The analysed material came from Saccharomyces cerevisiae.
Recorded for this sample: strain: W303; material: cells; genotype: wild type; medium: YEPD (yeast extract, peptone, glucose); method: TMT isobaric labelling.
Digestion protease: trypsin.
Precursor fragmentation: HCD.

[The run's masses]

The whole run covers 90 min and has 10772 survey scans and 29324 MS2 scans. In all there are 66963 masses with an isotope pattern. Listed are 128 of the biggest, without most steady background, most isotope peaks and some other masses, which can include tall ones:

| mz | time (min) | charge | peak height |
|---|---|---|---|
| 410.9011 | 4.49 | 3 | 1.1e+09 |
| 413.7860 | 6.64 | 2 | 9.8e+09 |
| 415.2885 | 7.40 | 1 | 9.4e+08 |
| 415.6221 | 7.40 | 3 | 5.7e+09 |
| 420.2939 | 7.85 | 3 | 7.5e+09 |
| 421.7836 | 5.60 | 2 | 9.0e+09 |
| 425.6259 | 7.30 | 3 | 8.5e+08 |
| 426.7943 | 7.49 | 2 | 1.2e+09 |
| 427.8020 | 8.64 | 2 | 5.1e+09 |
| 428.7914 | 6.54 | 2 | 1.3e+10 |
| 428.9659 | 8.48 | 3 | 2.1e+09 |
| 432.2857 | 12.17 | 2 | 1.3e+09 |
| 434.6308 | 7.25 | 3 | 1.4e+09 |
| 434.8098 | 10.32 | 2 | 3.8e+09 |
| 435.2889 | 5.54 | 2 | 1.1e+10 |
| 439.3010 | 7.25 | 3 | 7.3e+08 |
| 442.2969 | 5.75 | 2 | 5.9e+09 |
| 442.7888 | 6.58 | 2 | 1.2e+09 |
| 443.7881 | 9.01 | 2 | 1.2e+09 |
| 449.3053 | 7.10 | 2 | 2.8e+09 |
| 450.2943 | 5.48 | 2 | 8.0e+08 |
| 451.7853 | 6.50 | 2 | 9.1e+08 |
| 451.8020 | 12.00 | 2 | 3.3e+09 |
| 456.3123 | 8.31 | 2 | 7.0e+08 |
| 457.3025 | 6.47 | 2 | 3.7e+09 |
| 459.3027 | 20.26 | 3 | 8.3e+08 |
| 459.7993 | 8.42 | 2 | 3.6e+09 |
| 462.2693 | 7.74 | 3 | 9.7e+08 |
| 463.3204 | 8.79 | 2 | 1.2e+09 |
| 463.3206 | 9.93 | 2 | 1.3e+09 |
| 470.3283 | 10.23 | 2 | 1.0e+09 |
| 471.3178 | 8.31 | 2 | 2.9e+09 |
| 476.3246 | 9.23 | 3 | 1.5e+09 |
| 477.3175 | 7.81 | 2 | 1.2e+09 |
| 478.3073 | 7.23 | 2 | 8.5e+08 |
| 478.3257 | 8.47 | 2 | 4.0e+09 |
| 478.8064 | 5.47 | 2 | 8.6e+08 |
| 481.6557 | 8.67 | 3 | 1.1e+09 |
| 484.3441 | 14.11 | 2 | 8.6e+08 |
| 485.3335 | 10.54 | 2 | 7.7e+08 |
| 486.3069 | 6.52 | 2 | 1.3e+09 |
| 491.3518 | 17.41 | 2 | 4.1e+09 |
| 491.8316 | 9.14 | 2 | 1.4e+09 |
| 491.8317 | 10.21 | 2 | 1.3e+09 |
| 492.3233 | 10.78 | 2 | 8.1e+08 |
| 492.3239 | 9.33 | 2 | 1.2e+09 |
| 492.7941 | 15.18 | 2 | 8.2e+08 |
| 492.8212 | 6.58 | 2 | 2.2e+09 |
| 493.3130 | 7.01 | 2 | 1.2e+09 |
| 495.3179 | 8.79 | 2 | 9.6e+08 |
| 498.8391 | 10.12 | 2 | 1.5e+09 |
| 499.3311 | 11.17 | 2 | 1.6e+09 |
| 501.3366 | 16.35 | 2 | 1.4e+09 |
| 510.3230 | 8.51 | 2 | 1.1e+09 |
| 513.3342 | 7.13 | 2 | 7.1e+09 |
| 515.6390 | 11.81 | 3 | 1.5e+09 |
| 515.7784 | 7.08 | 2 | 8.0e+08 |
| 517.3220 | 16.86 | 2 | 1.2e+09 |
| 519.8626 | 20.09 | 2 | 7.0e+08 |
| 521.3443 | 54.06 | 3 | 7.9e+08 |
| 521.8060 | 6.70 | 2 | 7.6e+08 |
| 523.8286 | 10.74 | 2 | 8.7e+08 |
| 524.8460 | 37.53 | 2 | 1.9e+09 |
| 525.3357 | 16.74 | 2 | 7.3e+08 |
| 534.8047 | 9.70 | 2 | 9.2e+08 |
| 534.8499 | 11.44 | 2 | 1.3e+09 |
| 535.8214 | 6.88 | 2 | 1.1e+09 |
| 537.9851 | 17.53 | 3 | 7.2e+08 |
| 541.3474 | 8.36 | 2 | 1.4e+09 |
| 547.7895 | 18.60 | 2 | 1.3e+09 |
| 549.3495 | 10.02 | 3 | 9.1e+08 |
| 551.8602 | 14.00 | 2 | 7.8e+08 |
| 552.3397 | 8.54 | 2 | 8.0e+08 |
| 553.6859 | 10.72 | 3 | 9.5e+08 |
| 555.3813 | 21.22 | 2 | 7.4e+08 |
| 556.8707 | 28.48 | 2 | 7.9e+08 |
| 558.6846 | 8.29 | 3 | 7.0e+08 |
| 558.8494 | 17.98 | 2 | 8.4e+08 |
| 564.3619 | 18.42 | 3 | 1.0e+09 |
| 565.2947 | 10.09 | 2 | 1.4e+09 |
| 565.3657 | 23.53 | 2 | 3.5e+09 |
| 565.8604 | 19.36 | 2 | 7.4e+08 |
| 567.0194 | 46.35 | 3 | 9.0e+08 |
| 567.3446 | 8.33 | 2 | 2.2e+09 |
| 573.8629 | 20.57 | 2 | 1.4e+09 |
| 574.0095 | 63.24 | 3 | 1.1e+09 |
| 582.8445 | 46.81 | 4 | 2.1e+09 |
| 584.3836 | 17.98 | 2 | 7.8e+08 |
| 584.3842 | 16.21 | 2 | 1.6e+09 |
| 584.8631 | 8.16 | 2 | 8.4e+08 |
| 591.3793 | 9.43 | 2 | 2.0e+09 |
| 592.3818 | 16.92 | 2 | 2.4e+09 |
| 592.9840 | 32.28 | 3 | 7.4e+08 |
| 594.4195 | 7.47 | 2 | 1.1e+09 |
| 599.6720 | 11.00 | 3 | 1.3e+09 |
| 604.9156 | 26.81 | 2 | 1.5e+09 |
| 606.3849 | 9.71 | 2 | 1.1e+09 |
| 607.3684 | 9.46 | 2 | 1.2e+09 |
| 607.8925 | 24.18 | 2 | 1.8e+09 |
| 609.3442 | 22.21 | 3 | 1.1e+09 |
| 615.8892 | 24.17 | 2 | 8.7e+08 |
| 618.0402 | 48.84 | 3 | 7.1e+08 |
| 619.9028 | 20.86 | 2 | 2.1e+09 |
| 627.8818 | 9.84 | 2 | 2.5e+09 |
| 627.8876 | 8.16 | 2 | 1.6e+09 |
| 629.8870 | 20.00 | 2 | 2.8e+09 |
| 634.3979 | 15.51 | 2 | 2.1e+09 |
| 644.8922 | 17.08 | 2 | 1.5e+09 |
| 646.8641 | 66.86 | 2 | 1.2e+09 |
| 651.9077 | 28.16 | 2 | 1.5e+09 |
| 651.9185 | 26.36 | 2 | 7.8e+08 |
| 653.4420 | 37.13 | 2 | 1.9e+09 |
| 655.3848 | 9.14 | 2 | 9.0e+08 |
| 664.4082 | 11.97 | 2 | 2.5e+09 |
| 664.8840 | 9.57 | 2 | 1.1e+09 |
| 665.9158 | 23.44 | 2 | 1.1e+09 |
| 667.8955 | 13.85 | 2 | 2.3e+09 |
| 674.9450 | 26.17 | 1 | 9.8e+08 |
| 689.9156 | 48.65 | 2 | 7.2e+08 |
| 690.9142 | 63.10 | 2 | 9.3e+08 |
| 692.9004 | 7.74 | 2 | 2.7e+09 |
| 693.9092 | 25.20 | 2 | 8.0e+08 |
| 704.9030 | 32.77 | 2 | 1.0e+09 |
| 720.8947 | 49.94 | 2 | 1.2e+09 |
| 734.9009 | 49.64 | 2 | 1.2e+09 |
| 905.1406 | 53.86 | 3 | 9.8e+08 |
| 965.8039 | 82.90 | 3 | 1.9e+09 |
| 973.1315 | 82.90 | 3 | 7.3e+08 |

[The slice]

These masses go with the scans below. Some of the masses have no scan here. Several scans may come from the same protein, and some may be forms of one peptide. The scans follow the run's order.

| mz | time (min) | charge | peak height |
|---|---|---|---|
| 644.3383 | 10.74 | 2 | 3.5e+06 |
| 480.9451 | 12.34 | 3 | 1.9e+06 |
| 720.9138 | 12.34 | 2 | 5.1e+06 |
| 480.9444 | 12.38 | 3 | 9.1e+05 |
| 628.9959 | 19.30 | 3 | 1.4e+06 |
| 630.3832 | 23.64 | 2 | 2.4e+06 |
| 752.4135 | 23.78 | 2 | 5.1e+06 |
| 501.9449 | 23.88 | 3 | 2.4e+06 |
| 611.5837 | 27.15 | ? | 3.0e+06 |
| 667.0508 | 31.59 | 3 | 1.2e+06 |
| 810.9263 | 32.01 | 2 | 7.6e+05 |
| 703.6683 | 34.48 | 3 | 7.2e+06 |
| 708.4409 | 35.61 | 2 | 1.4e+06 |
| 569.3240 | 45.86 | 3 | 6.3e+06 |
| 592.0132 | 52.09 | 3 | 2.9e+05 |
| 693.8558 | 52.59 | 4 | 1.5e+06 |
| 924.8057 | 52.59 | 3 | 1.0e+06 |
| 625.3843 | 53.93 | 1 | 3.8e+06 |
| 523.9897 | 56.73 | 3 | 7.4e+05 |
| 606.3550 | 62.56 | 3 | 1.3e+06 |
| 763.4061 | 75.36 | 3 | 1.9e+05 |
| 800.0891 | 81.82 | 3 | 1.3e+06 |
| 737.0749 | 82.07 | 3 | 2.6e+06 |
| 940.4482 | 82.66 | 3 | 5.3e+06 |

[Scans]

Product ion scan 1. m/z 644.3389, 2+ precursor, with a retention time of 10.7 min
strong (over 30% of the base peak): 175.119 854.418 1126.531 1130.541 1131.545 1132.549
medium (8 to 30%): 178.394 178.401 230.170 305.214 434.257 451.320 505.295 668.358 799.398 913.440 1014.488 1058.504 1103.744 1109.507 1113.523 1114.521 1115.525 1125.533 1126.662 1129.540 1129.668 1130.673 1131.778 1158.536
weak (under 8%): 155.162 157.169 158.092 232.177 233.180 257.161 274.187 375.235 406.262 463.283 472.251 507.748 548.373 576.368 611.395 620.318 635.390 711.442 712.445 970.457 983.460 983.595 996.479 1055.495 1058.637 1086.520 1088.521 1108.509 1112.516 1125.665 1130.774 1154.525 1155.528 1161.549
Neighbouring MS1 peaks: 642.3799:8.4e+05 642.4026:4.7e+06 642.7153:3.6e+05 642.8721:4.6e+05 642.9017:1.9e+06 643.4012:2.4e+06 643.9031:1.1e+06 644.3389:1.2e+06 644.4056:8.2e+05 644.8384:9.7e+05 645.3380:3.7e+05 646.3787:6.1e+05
Peptide call: (+304.21)-EAYMNTVR (secure)
Fragment matches:
- y7, 854.418
- y1, 175.119
- b3, 668.358
- b4, 799.398
- intact tag, 305.214
- b2, 505.295
- b5, 913.440
- b1, 434.257
- b6, 1014.488
- b6-H2O, 996.479
- y2, 274.187
- y5, 620.318
- y1-NH3, 158.092
- a1, 406.262
- y2-NH3, 257.161
- y4-NH3, 472.251
- y3, 375.235

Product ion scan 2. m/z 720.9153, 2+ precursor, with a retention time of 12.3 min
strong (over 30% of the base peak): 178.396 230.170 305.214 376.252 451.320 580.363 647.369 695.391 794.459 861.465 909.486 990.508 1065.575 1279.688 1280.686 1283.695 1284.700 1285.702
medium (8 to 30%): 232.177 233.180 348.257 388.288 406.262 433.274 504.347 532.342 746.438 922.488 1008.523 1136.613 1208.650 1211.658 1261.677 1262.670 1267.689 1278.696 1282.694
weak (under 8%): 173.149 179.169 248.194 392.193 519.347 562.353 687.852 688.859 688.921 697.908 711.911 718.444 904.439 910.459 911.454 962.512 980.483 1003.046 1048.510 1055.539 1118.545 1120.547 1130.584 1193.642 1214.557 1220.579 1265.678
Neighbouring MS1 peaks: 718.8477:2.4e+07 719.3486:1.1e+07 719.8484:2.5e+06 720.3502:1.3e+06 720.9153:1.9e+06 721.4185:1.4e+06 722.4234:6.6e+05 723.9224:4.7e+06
Peptide call: (+304.21)-AGVDVDEK(+304.21) (secure)
Fragment matches:
- b4, 647.369
- b6, 861.465
- y2, 580.363
- y1, 451.320
- y4, 794.459
- b1, 376.252
- y7, 1065.575
- y3, 695.391
- intact tag, 305.214
- b7, 990.508
- y5, 909.486
- b5, 746.438
- b2, 433.274
- b3, 532.342
- a3, 504.347
- a1, 348.257
- a7, 962.512
- parent-H2O++, 711.911
- y2-H2O, 562.353
- a5, 718.444

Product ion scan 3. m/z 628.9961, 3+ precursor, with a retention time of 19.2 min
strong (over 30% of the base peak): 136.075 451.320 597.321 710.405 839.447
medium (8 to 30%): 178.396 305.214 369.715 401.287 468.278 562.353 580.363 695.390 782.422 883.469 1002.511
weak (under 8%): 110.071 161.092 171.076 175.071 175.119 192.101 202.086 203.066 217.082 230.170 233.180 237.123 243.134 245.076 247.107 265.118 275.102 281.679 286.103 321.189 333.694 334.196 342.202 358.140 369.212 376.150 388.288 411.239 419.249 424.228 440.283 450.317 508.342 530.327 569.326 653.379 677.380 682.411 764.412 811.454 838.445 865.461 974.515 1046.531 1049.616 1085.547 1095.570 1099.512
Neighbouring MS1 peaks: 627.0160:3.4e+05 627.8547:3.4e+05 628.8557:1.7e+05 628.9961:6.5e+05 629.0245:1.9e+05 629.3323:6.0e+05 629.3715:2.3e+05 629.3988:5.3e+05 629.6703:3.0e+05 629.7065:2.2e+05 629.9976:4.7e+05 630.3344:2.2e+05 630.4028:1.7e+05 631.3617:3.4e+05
Peptide call: (+304.21)-YEIEYTSDEK(+304.21) (secure)
Fragment matches:
- b4, 839.447
- b2, 597.321
- Y immonium, 136.075
- y1, 451.320
- b3, 710.405
- y4, 782.422
- y2, 580.363
- y3, 695.390
- b5, 1002.511
- b1, 468.278
- intact tag, 305.214
- y5, 883.469
- y2-H2O, 562.353
- internal YT, 265.118
- a4, 811.454
- a3, 682.411
- a5, 974.515
- internal YT-CO, 237.123
- internal YT-H2O, 247.107
- y4-H2O, 764.412
- internal SD, 203.066
- a2, 569.326
- b6-H2O, 1085.547
- y2-H2O++, 281.679
- y5-H2O, 865.461
- internal EI, 243.134
- y6, 1046.531
- internal DE, 245.076
- internal SD-CO, 175.071
- y3-H2O, 677.380
- internal DE-CO, 217.082
- a1, 440.283

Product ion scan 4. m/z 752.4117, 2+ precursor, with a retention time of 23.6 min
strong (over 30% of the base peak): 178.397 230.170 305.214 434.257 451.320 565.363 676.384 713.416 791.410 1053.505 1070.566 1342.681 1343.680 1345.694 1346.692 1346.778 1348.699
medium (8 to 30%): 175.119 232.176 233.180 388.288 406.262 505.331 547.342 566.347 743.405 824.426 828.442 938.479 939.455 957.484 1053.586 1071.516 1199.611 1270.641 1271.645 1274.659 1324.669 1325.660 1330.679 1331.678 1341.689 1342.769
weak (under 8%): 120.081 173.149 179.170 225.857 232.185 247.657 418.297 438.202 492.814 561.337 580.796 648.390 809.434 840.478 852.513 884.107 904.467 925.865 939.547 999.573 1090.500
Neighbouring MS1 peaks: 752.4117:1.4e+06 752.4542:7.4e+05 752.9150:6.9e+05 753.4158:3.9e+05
Peptide call: (+304.21)-ELEDFDK(+304.21) (secure)
Fragment matches:
- y1, 451.320
- b4, 791.410
- b6, 1053.505
- b1, 434.257
- intact tag, 305.214
- y3, 713.416
- b3, 676.384
- y6, 1070.566
- a1, 406.262
- y4, 828.442
- y5, 957.484
- b2, 547.342
- b5, 938.479
- y2, 566.347
- parent-H2O++, 743.405
- a3, 648.390
- F immonium, 120.081

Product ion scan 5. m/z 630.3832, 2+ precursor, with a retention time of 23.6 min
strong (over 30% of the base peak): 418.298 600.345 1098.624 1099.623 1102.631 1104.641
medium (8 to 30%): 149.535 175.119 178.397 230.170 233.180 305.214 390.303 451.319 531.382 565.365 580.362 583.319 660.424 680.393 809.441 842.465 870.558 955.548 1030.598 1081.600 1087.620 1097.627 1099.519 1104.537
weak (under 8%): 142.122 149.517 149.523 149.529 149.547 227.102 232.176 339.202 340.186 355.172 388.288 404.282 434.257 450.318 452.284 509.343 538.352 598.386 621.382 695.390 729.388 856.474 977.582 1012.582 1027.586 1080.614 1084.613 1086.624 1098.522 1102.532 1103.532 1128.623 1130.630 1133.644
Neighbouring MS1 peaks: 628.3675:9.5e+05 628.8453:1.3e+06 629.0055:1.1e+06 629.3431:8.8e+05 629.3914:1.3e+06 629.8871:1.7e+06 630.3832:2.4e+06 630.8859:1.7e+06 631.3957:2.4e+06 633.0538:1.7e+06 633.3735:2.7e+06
Peptide call: (+304.21)-IIEPLQSR (probable)
Fragment matches:
- y5, 600.345
- b1, 418.298
- y7, 842.465
- b3, 660.424
- intact tag, 305.214
- a1, 390.303
- b2, 531.382
- y5-NH3, 583.319
- y1, 175.119
- b5, 870.558
- internal PLQ, 339.202
- y6, 729.388
- internal IEP, 340.186
- parent-H2O++, 621.382

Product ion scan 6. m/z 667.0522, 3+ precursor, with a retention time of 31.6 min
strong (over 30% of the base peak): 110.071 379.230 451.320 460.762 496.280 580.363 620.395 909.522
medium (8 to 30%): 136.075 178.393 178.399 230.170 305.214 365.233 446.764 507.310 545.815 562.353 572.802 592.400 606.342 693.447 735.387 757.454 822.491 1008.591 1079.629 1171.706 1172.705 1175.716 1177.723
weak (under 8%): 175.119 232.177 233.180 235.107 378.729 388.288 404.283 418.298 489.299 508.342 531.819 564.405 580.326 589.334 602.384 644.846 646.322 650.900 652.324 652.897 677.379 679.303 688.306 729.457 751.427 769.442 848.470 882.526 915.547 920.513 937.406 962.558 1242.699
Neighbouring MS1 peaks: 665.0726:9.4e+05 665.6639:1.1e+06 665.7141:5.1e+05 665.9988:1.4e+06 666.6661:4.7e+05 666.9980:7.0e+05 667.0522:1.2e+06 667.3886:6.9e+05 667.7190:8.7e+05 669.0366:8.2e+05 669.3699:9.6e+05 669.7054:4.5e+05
Peptide call: (+304.21)-TTLHYAVSELEK(+304.21) (secure)
Fragment matches:
- b4++, 379.230
- b3, 620.395
- b6++, 496.280
- b5++, 460.762
- y1, 451.320
- H immonium, 110.071
- y2, 580.363
- y5, 909.522
- y2-H2O, 562.353
- y3, 693.447
- intact tag, 305.214
- y6, 1008.591
- b4, 757.454
- Y immonium, 136.075
- b2, 507.310
- y7, 1079.629
- y4, 822.491
- b7++, 545.815
- a3, 592.400
- b8-H2O++, 580.326
- b3-H2O, 602.384
- b5, 920.513
- a4, 729.457
- internal YA, 235.107
- y8, 1242.699
- b2-H2O, 489.299
- b9-H2O++, 644.846
- b8++, 589.334

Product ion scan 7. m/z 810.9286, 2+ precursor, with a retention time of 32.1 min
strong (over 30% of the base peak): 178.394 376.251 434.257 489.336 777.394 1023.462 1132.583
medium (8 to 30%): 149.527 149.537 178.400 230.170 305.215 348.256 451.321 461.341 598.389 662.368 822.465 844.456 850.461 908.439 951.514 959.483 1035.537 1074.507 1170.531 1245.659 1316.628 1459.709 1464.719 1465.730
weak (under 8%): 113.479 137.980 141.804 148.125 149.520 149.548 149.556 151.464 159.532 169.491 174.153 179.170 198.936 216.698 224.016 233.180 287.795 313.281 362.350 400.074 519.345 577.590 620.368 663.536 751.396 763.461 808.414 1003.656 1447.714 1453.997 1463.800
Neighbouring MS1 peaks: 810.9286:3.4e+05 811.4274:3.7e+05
Peptide call: (+304.21)-EIDDMDFK(+304.21) (secure)
Fragment matches:
- b6, 1023.462
- b1, 434.257
- b4, 777.394
- y2, 598.389
- y1, 451.321
- y4, 844.456
- b3, 662.368
- intact tag, 305.215
- y5, 959.483
- y6, 1074.507
- b7, 1170.531
- b5, 908.439
- a2, 519.345

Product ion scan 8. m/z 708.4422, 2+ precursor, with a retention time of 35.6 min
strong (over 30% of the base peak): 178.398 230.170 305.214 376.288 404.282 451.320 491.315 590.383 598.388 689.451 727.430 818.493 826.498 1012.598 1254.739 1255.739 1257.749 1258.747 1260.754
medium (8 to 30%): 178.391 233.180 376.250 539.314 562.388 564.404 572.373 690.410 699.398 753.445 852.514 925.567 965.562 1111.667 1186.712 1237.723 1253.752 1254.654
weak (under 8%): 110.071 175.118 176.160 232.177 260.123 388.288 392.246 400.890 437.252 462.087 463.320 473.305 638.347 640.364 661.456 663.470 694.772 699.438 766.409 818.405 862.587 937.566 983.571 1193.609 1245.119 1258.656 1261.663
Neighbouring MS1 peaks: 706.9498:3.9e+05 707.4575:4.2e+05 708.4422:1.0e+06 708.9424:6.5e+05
Peptide call: (+304.21)-VSVVEFK(+304.21) (secure)
Fragment matches:
- b1, 404.282
- y6, 1012.598
- y1, 451.320
- b5, 818.493
- y2, 598.388
- y3, 727.430
- b4, 689.451
- b3, 590.383
- y4, 826.498
- b2, 491.315
- intact tag, 305.214
- a1, 376.288
- b6, 965.562
- y5, 925.567
- a3, 562.388
- b3-H2O, 572.373
- a6, 937.566
- b2-H2O, 473.305
- parent-H2O++, 699.438
- a4, 661.456
- a2, 463.320

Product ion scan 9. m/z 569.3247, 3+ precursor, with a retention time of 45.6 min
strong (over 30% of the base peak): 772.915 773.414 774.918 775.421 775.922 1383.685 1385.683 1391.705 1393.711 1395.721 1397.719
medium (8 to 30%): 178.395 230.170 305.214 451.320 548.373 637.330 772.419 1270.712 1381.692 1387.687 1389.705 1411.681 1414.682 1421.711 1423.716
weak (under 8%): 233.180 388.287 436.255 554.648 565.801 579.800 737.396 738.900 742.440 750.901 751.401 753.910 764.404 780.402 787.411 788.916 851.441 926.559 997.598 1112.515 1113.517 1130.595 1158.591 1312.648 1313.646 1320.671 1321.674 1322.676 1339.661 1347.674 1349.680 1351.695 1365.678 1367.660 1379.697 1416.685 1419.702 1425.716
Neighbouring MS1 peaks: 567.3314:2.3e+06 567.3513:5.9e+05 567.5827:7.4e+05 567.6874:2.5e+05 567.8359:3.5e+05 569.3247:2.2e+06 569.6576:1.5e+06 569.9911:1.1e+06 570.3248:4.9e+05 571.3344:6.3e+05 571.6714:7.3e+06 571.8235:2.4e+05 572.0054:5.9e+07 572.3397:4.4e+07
Peptide call: no reliable match

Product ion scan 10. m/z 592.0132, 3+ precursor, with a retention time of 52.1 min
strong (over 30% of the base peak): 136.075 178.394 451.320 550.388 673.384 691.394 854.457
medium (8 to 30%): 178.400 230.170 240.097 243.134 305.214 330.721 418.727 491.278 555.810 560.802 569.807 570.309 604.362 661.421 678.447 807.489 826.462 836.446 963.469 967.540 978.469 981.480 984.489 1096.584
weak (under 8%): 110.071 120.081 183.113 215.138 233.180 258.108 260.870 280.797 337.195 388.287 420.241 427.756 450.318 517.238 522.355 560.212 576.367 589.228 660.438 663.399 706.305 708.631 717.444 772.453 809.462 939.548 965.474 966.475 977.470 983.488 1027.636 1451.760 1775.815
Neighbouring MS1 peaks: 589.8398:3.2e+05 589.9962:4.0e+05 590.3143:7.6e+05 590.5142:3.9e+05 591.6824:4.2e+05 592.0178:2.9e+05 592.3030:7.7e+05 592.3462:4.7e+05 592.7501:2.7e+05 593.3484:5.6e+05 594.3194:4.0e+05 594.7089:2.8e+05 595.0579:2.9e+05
Peptide call: (+304.21)-DALSYLEQVK(+304.21) (secure)
Fragment matches:
- y1, 451.320
- Y immonium, 136.075
- b5, 854.457
- b4, 691.394
- b4-H2O, 673.384
- y2, 550.388
- b5-H2O, 836.446
- b3, 604.362
- b6, 967.540
- b7, 1096.584
- internal EQ-H2O, 240.097
- b2, 491.278
- y3, 678.447
- y4, 807.489
- y3-NH3, 661.421
- internal LE, 243.134
- intact tag, 305.214
- a5, 826.462
- internal EQ, 258.108
- a6, 939.548
- a3, 576.367
- b1, 420.241
- y3-H2O, 660.438
- a4, 663.399
- internal LE-CO, 215.138

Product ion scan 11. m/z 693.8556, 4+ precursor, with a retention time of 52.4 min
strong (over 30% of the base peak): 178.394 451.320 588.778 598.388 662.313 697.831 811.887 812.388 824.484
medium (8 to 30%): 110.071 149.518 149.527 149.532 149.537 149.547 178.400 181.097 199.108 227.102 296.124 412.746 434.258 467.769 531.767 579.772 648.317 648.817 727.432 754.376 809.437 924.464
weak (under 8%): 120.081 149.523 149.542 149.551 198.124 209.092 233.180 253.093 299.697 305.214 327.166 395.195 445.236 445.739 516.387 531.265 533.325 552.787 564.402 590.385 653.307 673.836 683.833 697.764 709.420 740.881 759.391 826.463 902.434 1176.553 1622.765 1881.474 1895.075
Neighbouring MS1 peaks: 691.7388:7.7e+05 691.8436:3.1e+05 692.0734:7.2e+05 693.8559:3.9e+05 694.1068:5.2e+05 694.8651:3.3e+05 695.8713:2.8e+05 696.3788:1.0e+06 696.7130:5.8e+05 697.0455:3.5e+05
Peptide call: (+304.21)-EVFEDHDFAIDPTQPEFK(+304.21) (secure)
Fragment matches:
- b7++, 588.778
- b9++, 697.831
- b11++ 13C, 812.388
- y2, 598.388
- b11++, 811.887
- y4, 824.484
- y1, 451.320
- b8++, 662.313
- internal PE, 227.102
- internal PT, 199.108
- b5, 924.464
- y3, 727.432
- y4++, 412.746
- b10++, 754.376
- b7-H2O++, 579.772
- b4, 809.437
- H immonium, 110.071
- internal PT-H2O, 181.097
- y5-H2O++, 467.769
- b1, 434.258
- b6++, 531.265
- y3-H2O, 709.420
- b7, 1176.553
- internal DH, 253.093
- b11, 1622.765
- intact tag, 305.214
- internal PTQ, 327.166
- y2++, 299.697
- b8-H2O++, 653.307
- b2, 533.325
- F immonium, 120.081
- internal PE-H2O, 209.092

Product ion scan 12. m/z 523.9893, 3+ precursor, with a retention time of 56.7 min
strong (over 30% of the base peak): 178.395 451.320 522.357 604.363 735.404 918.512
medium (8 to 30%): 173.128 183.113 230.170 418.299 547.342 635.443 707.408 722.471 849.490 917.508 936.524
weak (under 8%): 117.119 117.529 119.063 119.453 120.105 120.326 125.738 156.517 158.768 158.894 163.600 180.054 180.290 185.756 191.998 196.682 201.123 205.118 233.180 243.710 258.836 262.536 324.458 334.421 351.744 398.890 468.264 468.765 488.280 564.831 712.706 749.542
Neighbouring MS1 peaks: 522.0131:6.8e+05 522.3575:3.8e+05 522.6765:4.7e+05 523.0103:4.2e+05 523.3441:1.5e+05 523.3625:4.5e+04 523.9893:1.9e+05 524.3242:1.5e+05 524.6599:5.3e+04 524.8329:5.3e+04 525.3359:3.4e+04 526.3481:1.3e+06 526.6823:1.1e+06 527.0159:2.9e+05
Peptide call: (+304.21)-IEGMLSLAK(+304.21) (secure)
Fragment matches:
- y2, 522.357
- b4, 735.404
- y1, 451.320
- b3, 604.363
- b6-H2O, 917.508
- y4, 722.471
- b1, 418.299
- internal LS-CO, 173.128
- y3, 635.443
- a4, 707.408
- b2, 547.342
- internal LS-H2O, 183.113
- internal LS, 201.123

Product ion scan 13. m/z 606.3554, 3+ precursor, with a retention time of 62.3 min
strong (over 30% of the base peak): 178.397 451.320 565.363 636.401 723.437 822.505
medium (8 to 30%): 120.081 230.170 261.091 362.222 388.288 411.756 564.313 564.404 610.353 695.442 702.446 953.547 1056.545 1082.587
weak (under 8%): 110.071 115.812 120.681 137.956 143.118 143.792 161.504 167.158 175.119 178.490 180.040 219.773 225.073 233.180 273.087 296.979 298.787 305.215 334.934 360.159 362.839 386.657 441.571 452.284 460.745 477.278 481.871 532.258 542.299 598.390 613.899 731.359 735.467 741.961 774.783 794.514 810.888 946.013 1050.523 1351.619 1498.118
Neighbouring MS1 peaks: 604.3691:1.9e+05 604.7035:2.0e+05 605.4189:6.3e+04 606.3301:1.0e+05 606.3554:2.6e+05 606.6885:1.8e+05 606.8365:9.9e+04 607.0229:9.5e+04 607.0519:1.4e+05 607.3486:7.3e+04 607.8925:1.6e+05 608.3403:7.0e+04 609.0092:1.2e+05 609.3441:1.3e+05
Peptide call: (+304.21)-FTGLVMEVANK(+304.21) (secure)
Fragment matches:
- b4, 723.437
- b5, 822.505
- y1, 451.320
- y2, 565.363
- y3, 636.401
- b3, 610.353
- b7, 1082.587
- internal ME, 261.091
- a4, 695.442
- b6, 953.547
- F immonium, 120.081
- b1, 452.284
- intact tag, 305.215
- y4, 735.467
- a5, 794.514
- internal VME, 360.159

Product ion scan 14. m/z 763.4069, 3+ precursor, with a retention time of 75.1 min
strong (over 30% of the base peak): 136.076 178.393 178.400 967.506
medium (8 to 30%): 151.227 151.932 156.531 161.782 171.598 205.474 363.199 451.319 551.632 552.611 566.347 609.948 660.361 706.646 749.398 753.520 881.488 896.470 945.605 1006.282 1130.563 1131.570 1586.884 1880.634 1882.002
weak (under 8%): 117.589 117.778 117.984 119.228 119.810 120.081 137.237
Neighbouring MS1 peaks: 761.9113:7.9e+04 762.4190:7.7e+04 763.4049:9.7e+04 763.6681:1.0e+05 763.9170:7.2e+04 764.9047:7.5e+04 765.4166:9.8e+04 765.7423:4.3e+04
Peptide call: (+304.21)-LDTDFAYLYSDLDK(+304.21) selected as M+1 (secure)
Fragment matches:
- b6, 967.506
- Y immonium, 136.076
- b4, 749.398
- b5, 896.470
- y2, 566.347
- b7 13C, 1131.570
- y1, 451.319
- b7, 1130.563
- y5, 881.488
- F immonium, 120.081

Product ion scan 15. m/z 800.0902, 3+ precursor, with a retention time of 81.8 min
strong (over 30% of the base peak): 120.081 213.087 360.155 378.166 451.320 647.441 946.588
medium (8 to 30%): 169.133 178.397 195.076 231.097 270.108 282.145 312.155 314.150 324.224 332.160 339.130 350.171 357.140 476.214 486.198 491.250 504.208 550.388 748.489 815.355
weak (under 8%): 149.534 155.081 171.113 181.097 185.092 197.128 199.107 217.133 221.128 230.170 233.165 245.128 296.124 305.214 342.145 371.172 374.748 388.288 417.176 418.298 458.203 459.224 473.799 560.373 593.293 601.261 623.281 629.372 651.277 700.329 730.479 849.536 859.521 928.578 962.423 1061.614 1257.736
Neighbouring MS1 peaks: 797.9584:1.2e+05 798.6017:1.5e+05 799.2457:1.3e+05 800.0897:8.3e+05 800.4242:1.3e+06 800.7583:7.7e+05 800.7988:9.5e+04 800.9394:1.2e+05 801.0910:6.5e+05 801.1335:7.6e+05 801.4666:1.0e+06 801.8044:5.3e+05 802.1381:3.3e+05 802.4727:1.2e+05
Peptide call: (+42.01)-STFIFPGDSFPVDPTTPVK(+304.21) (secure)
Fragment matches:
- y3, 647.441
- b3, 378.166
- F immonium, 120.081
- y1, 451.320
- b3-H2O, 360.155
- y6, 946.588
- b2-H2O, 213.087
- internal PGD, 270.108
- internal PVD, 312.155
- b4, 491.250
- a3, 350.171
- internal PV-CO, 169.133
- y4, 748.489
- internal PGDSF, 504.208
- y3++, 324.224
- y2, 550.388
- internal PGDS, 357.140
- internal SFP-H2O, 314.150
- internal SFP, 332.160
- b2, 231.097
- internal PT-H2O, 181.097
- y7, 1061.614
- y9, 1257.736
- y5, 849.536
- internal PV, 197.128
- y6-H2O, 928.578
- internal FP, 245.128
- y9++, 629.372
- internal FPGD, 417.176
- internal PT-CO, 171.113
- y4++, 374.748
- internal FPVD, 459.224
- internal PT, 199.107
- y4-H2O, 730.479
- internal FP-CO, 217.133
- internal PG, 155.081
- y6++, 473.799
- intact tag, 305.214
- internal PGDSFP, 601.261

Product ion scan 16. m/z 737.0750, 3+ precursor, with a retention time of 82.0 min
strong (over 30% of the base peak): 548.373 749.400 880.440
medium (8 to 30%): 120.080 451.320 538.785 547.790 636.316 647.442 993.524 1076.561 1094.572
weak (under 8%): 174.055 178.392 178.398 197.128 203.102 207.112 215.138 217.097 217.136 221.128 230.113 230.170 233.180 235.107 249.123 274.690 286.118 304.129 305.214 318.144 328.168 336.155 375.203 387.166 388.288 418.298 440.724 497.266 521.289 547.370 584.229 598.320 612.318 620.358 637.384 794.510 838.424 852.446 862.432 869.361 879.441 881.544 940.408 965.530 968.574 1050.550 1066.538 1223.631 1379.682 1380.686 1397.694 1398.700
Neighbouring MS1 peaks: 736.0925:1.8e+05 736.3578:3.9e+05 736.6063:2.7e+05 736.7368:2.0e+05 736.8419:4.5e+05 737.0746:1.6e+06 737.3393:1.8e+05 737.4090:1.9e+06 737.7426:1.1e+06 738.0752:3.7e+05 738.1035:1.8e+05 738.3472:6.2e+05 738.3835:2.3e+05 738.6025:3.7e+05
Peptide call: (+304.21)-SEDLMITFSSFVPK(+304.21) (secure)
Fragment matches:
- y2, 548.373
- b5, 880.440
- b4, 749.400
- F immonium, 120.080
- b6, 993.524
- b3, 636.316
- b7-H2O, 1076.561
- y1, 451.320
- y3, 647.442
- b7, 1094.572
- y2++, 274.690
- internal TF-CO, 221.128
- internal VP, 197.128
- internal TF, 249.123
- internal TFS-H2O, 318.144
- intact tag, 305.214
- a5, 852.446
- internal IT, 215.138
- internal FS, 235.107
- internal FS-CO, 207.112
- a6, 965.530
- b10-H2O 13C, 1398.700
- b10-H2O, 1397.694
- y4, 794.510
- internal TFS, 336.155
- b2, 521.289
- b8-H2O, 1223.631
- y5, 881.544
- y6, 968.574
- b5-H2O, 862.432
- internal FS-H2O, 217.097

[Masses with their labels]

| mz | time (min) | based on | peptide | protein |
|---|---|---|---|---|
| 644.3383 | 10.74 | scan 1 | (+304.21)-EAYMNTVR | PPN1 |
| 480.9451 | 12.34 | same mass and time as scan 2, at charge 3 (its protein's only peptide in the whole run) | (+304.21)-AGVDVDEK(+304.21) | TIM50 (rests on one peptide) |
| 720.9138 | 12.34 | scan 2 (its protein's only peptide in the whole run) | (+304.21)-AGVDVDEK(+304.21) | TIM50 (rests on one peptide) |
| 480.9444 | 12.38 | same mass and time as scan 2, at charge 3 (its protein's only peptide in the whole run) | (+304.21)-AGVDVDEK(+304.21) | TIM50 (rests on one peptide) |
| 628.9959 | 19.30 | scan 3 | (+304.21)-YEIEYTSDEK(+304.21) | PPN1 |
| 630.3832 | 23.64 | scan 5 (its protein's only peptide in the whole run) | (+304.21)-IIEPLQSR | RFC4 (rests on one peptide) |
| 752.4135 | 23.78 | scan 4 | (+304.21)-ELEDFDK(+304.21) | ESF1 |
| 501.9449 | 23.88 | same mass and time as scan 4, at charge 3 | (+304.21)-ELEDFDK(+304.21) | ESF1 |
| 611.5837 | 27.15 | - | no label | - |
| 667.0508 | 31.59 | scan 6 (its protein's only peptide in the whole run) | (+304.21)-TTLHYAVSELEK(+304.21) | XPT1 (rests on one peptide) |
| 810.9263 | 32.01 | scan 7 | (+304.21)-EIDDMDFK(+304.21) | ESF1 |
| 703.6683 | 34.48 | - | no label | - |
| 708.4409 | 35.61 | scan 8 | (+304.21)-VSVVEFK(+304.21) | SEC13 |
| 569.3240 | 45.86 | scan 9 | no label | - |
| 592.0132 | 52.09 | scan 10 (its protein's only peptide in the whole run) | (+304.21)-DALSYLEQVK(+304.21) | SIN3 (rests on one peptide) |
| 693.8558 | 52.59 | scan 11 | (+304.21)-EVFEDHDFAIDPTQPEFK(+304.21) | ESF1 |
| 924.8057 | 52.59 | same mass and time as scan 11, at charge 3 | (+304.21)-EVFEDHDFAIDPTQPEFK(+304.21) | ESF1 |
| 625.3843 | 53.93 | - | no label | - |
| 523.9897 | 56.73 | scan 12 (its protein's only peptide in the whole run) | (+304.21)-IEGMLSLAK(+304.21) | TRM1 (rests on one peptide) |
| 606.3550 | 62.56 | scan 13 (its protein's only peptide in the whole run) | (+304.21)-FTGLVMEVANK(+304.21) | MOG1 (rests on one peptide) |
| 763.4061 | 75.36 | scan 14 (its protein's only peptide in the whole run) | (+304.21)-LDTDFAYLYSDLDK(+304.21) selected as M+1 | ERG11 (rests on one peptide) |
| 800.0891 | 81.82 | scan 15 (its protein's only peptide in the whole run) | (+42.01)-STFIFPGDSFPVDPTTPVK(+304.21) | RRP40 (rests on one peptide) |
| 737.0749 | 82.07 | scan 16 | (+304.21)-SEDLMITFSSFVPK(+304.21) | ESF1 |
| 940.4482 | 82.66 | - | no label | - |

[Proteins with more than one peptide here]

- Scans 1 and 3: 2 peptides of Endopolyphosphatase (PPN1, Q04119). These scans cover residues 429-436 and 623-632 of its 674 residues.
- Scans 4, 7, 11 and 16: 4 peptides of Pre-rRNA-processing protein ESF1 (ESF1, Q06344). These scans cover residues 68-74, 161-174, 355-362 and 552-569 of its 628 residues.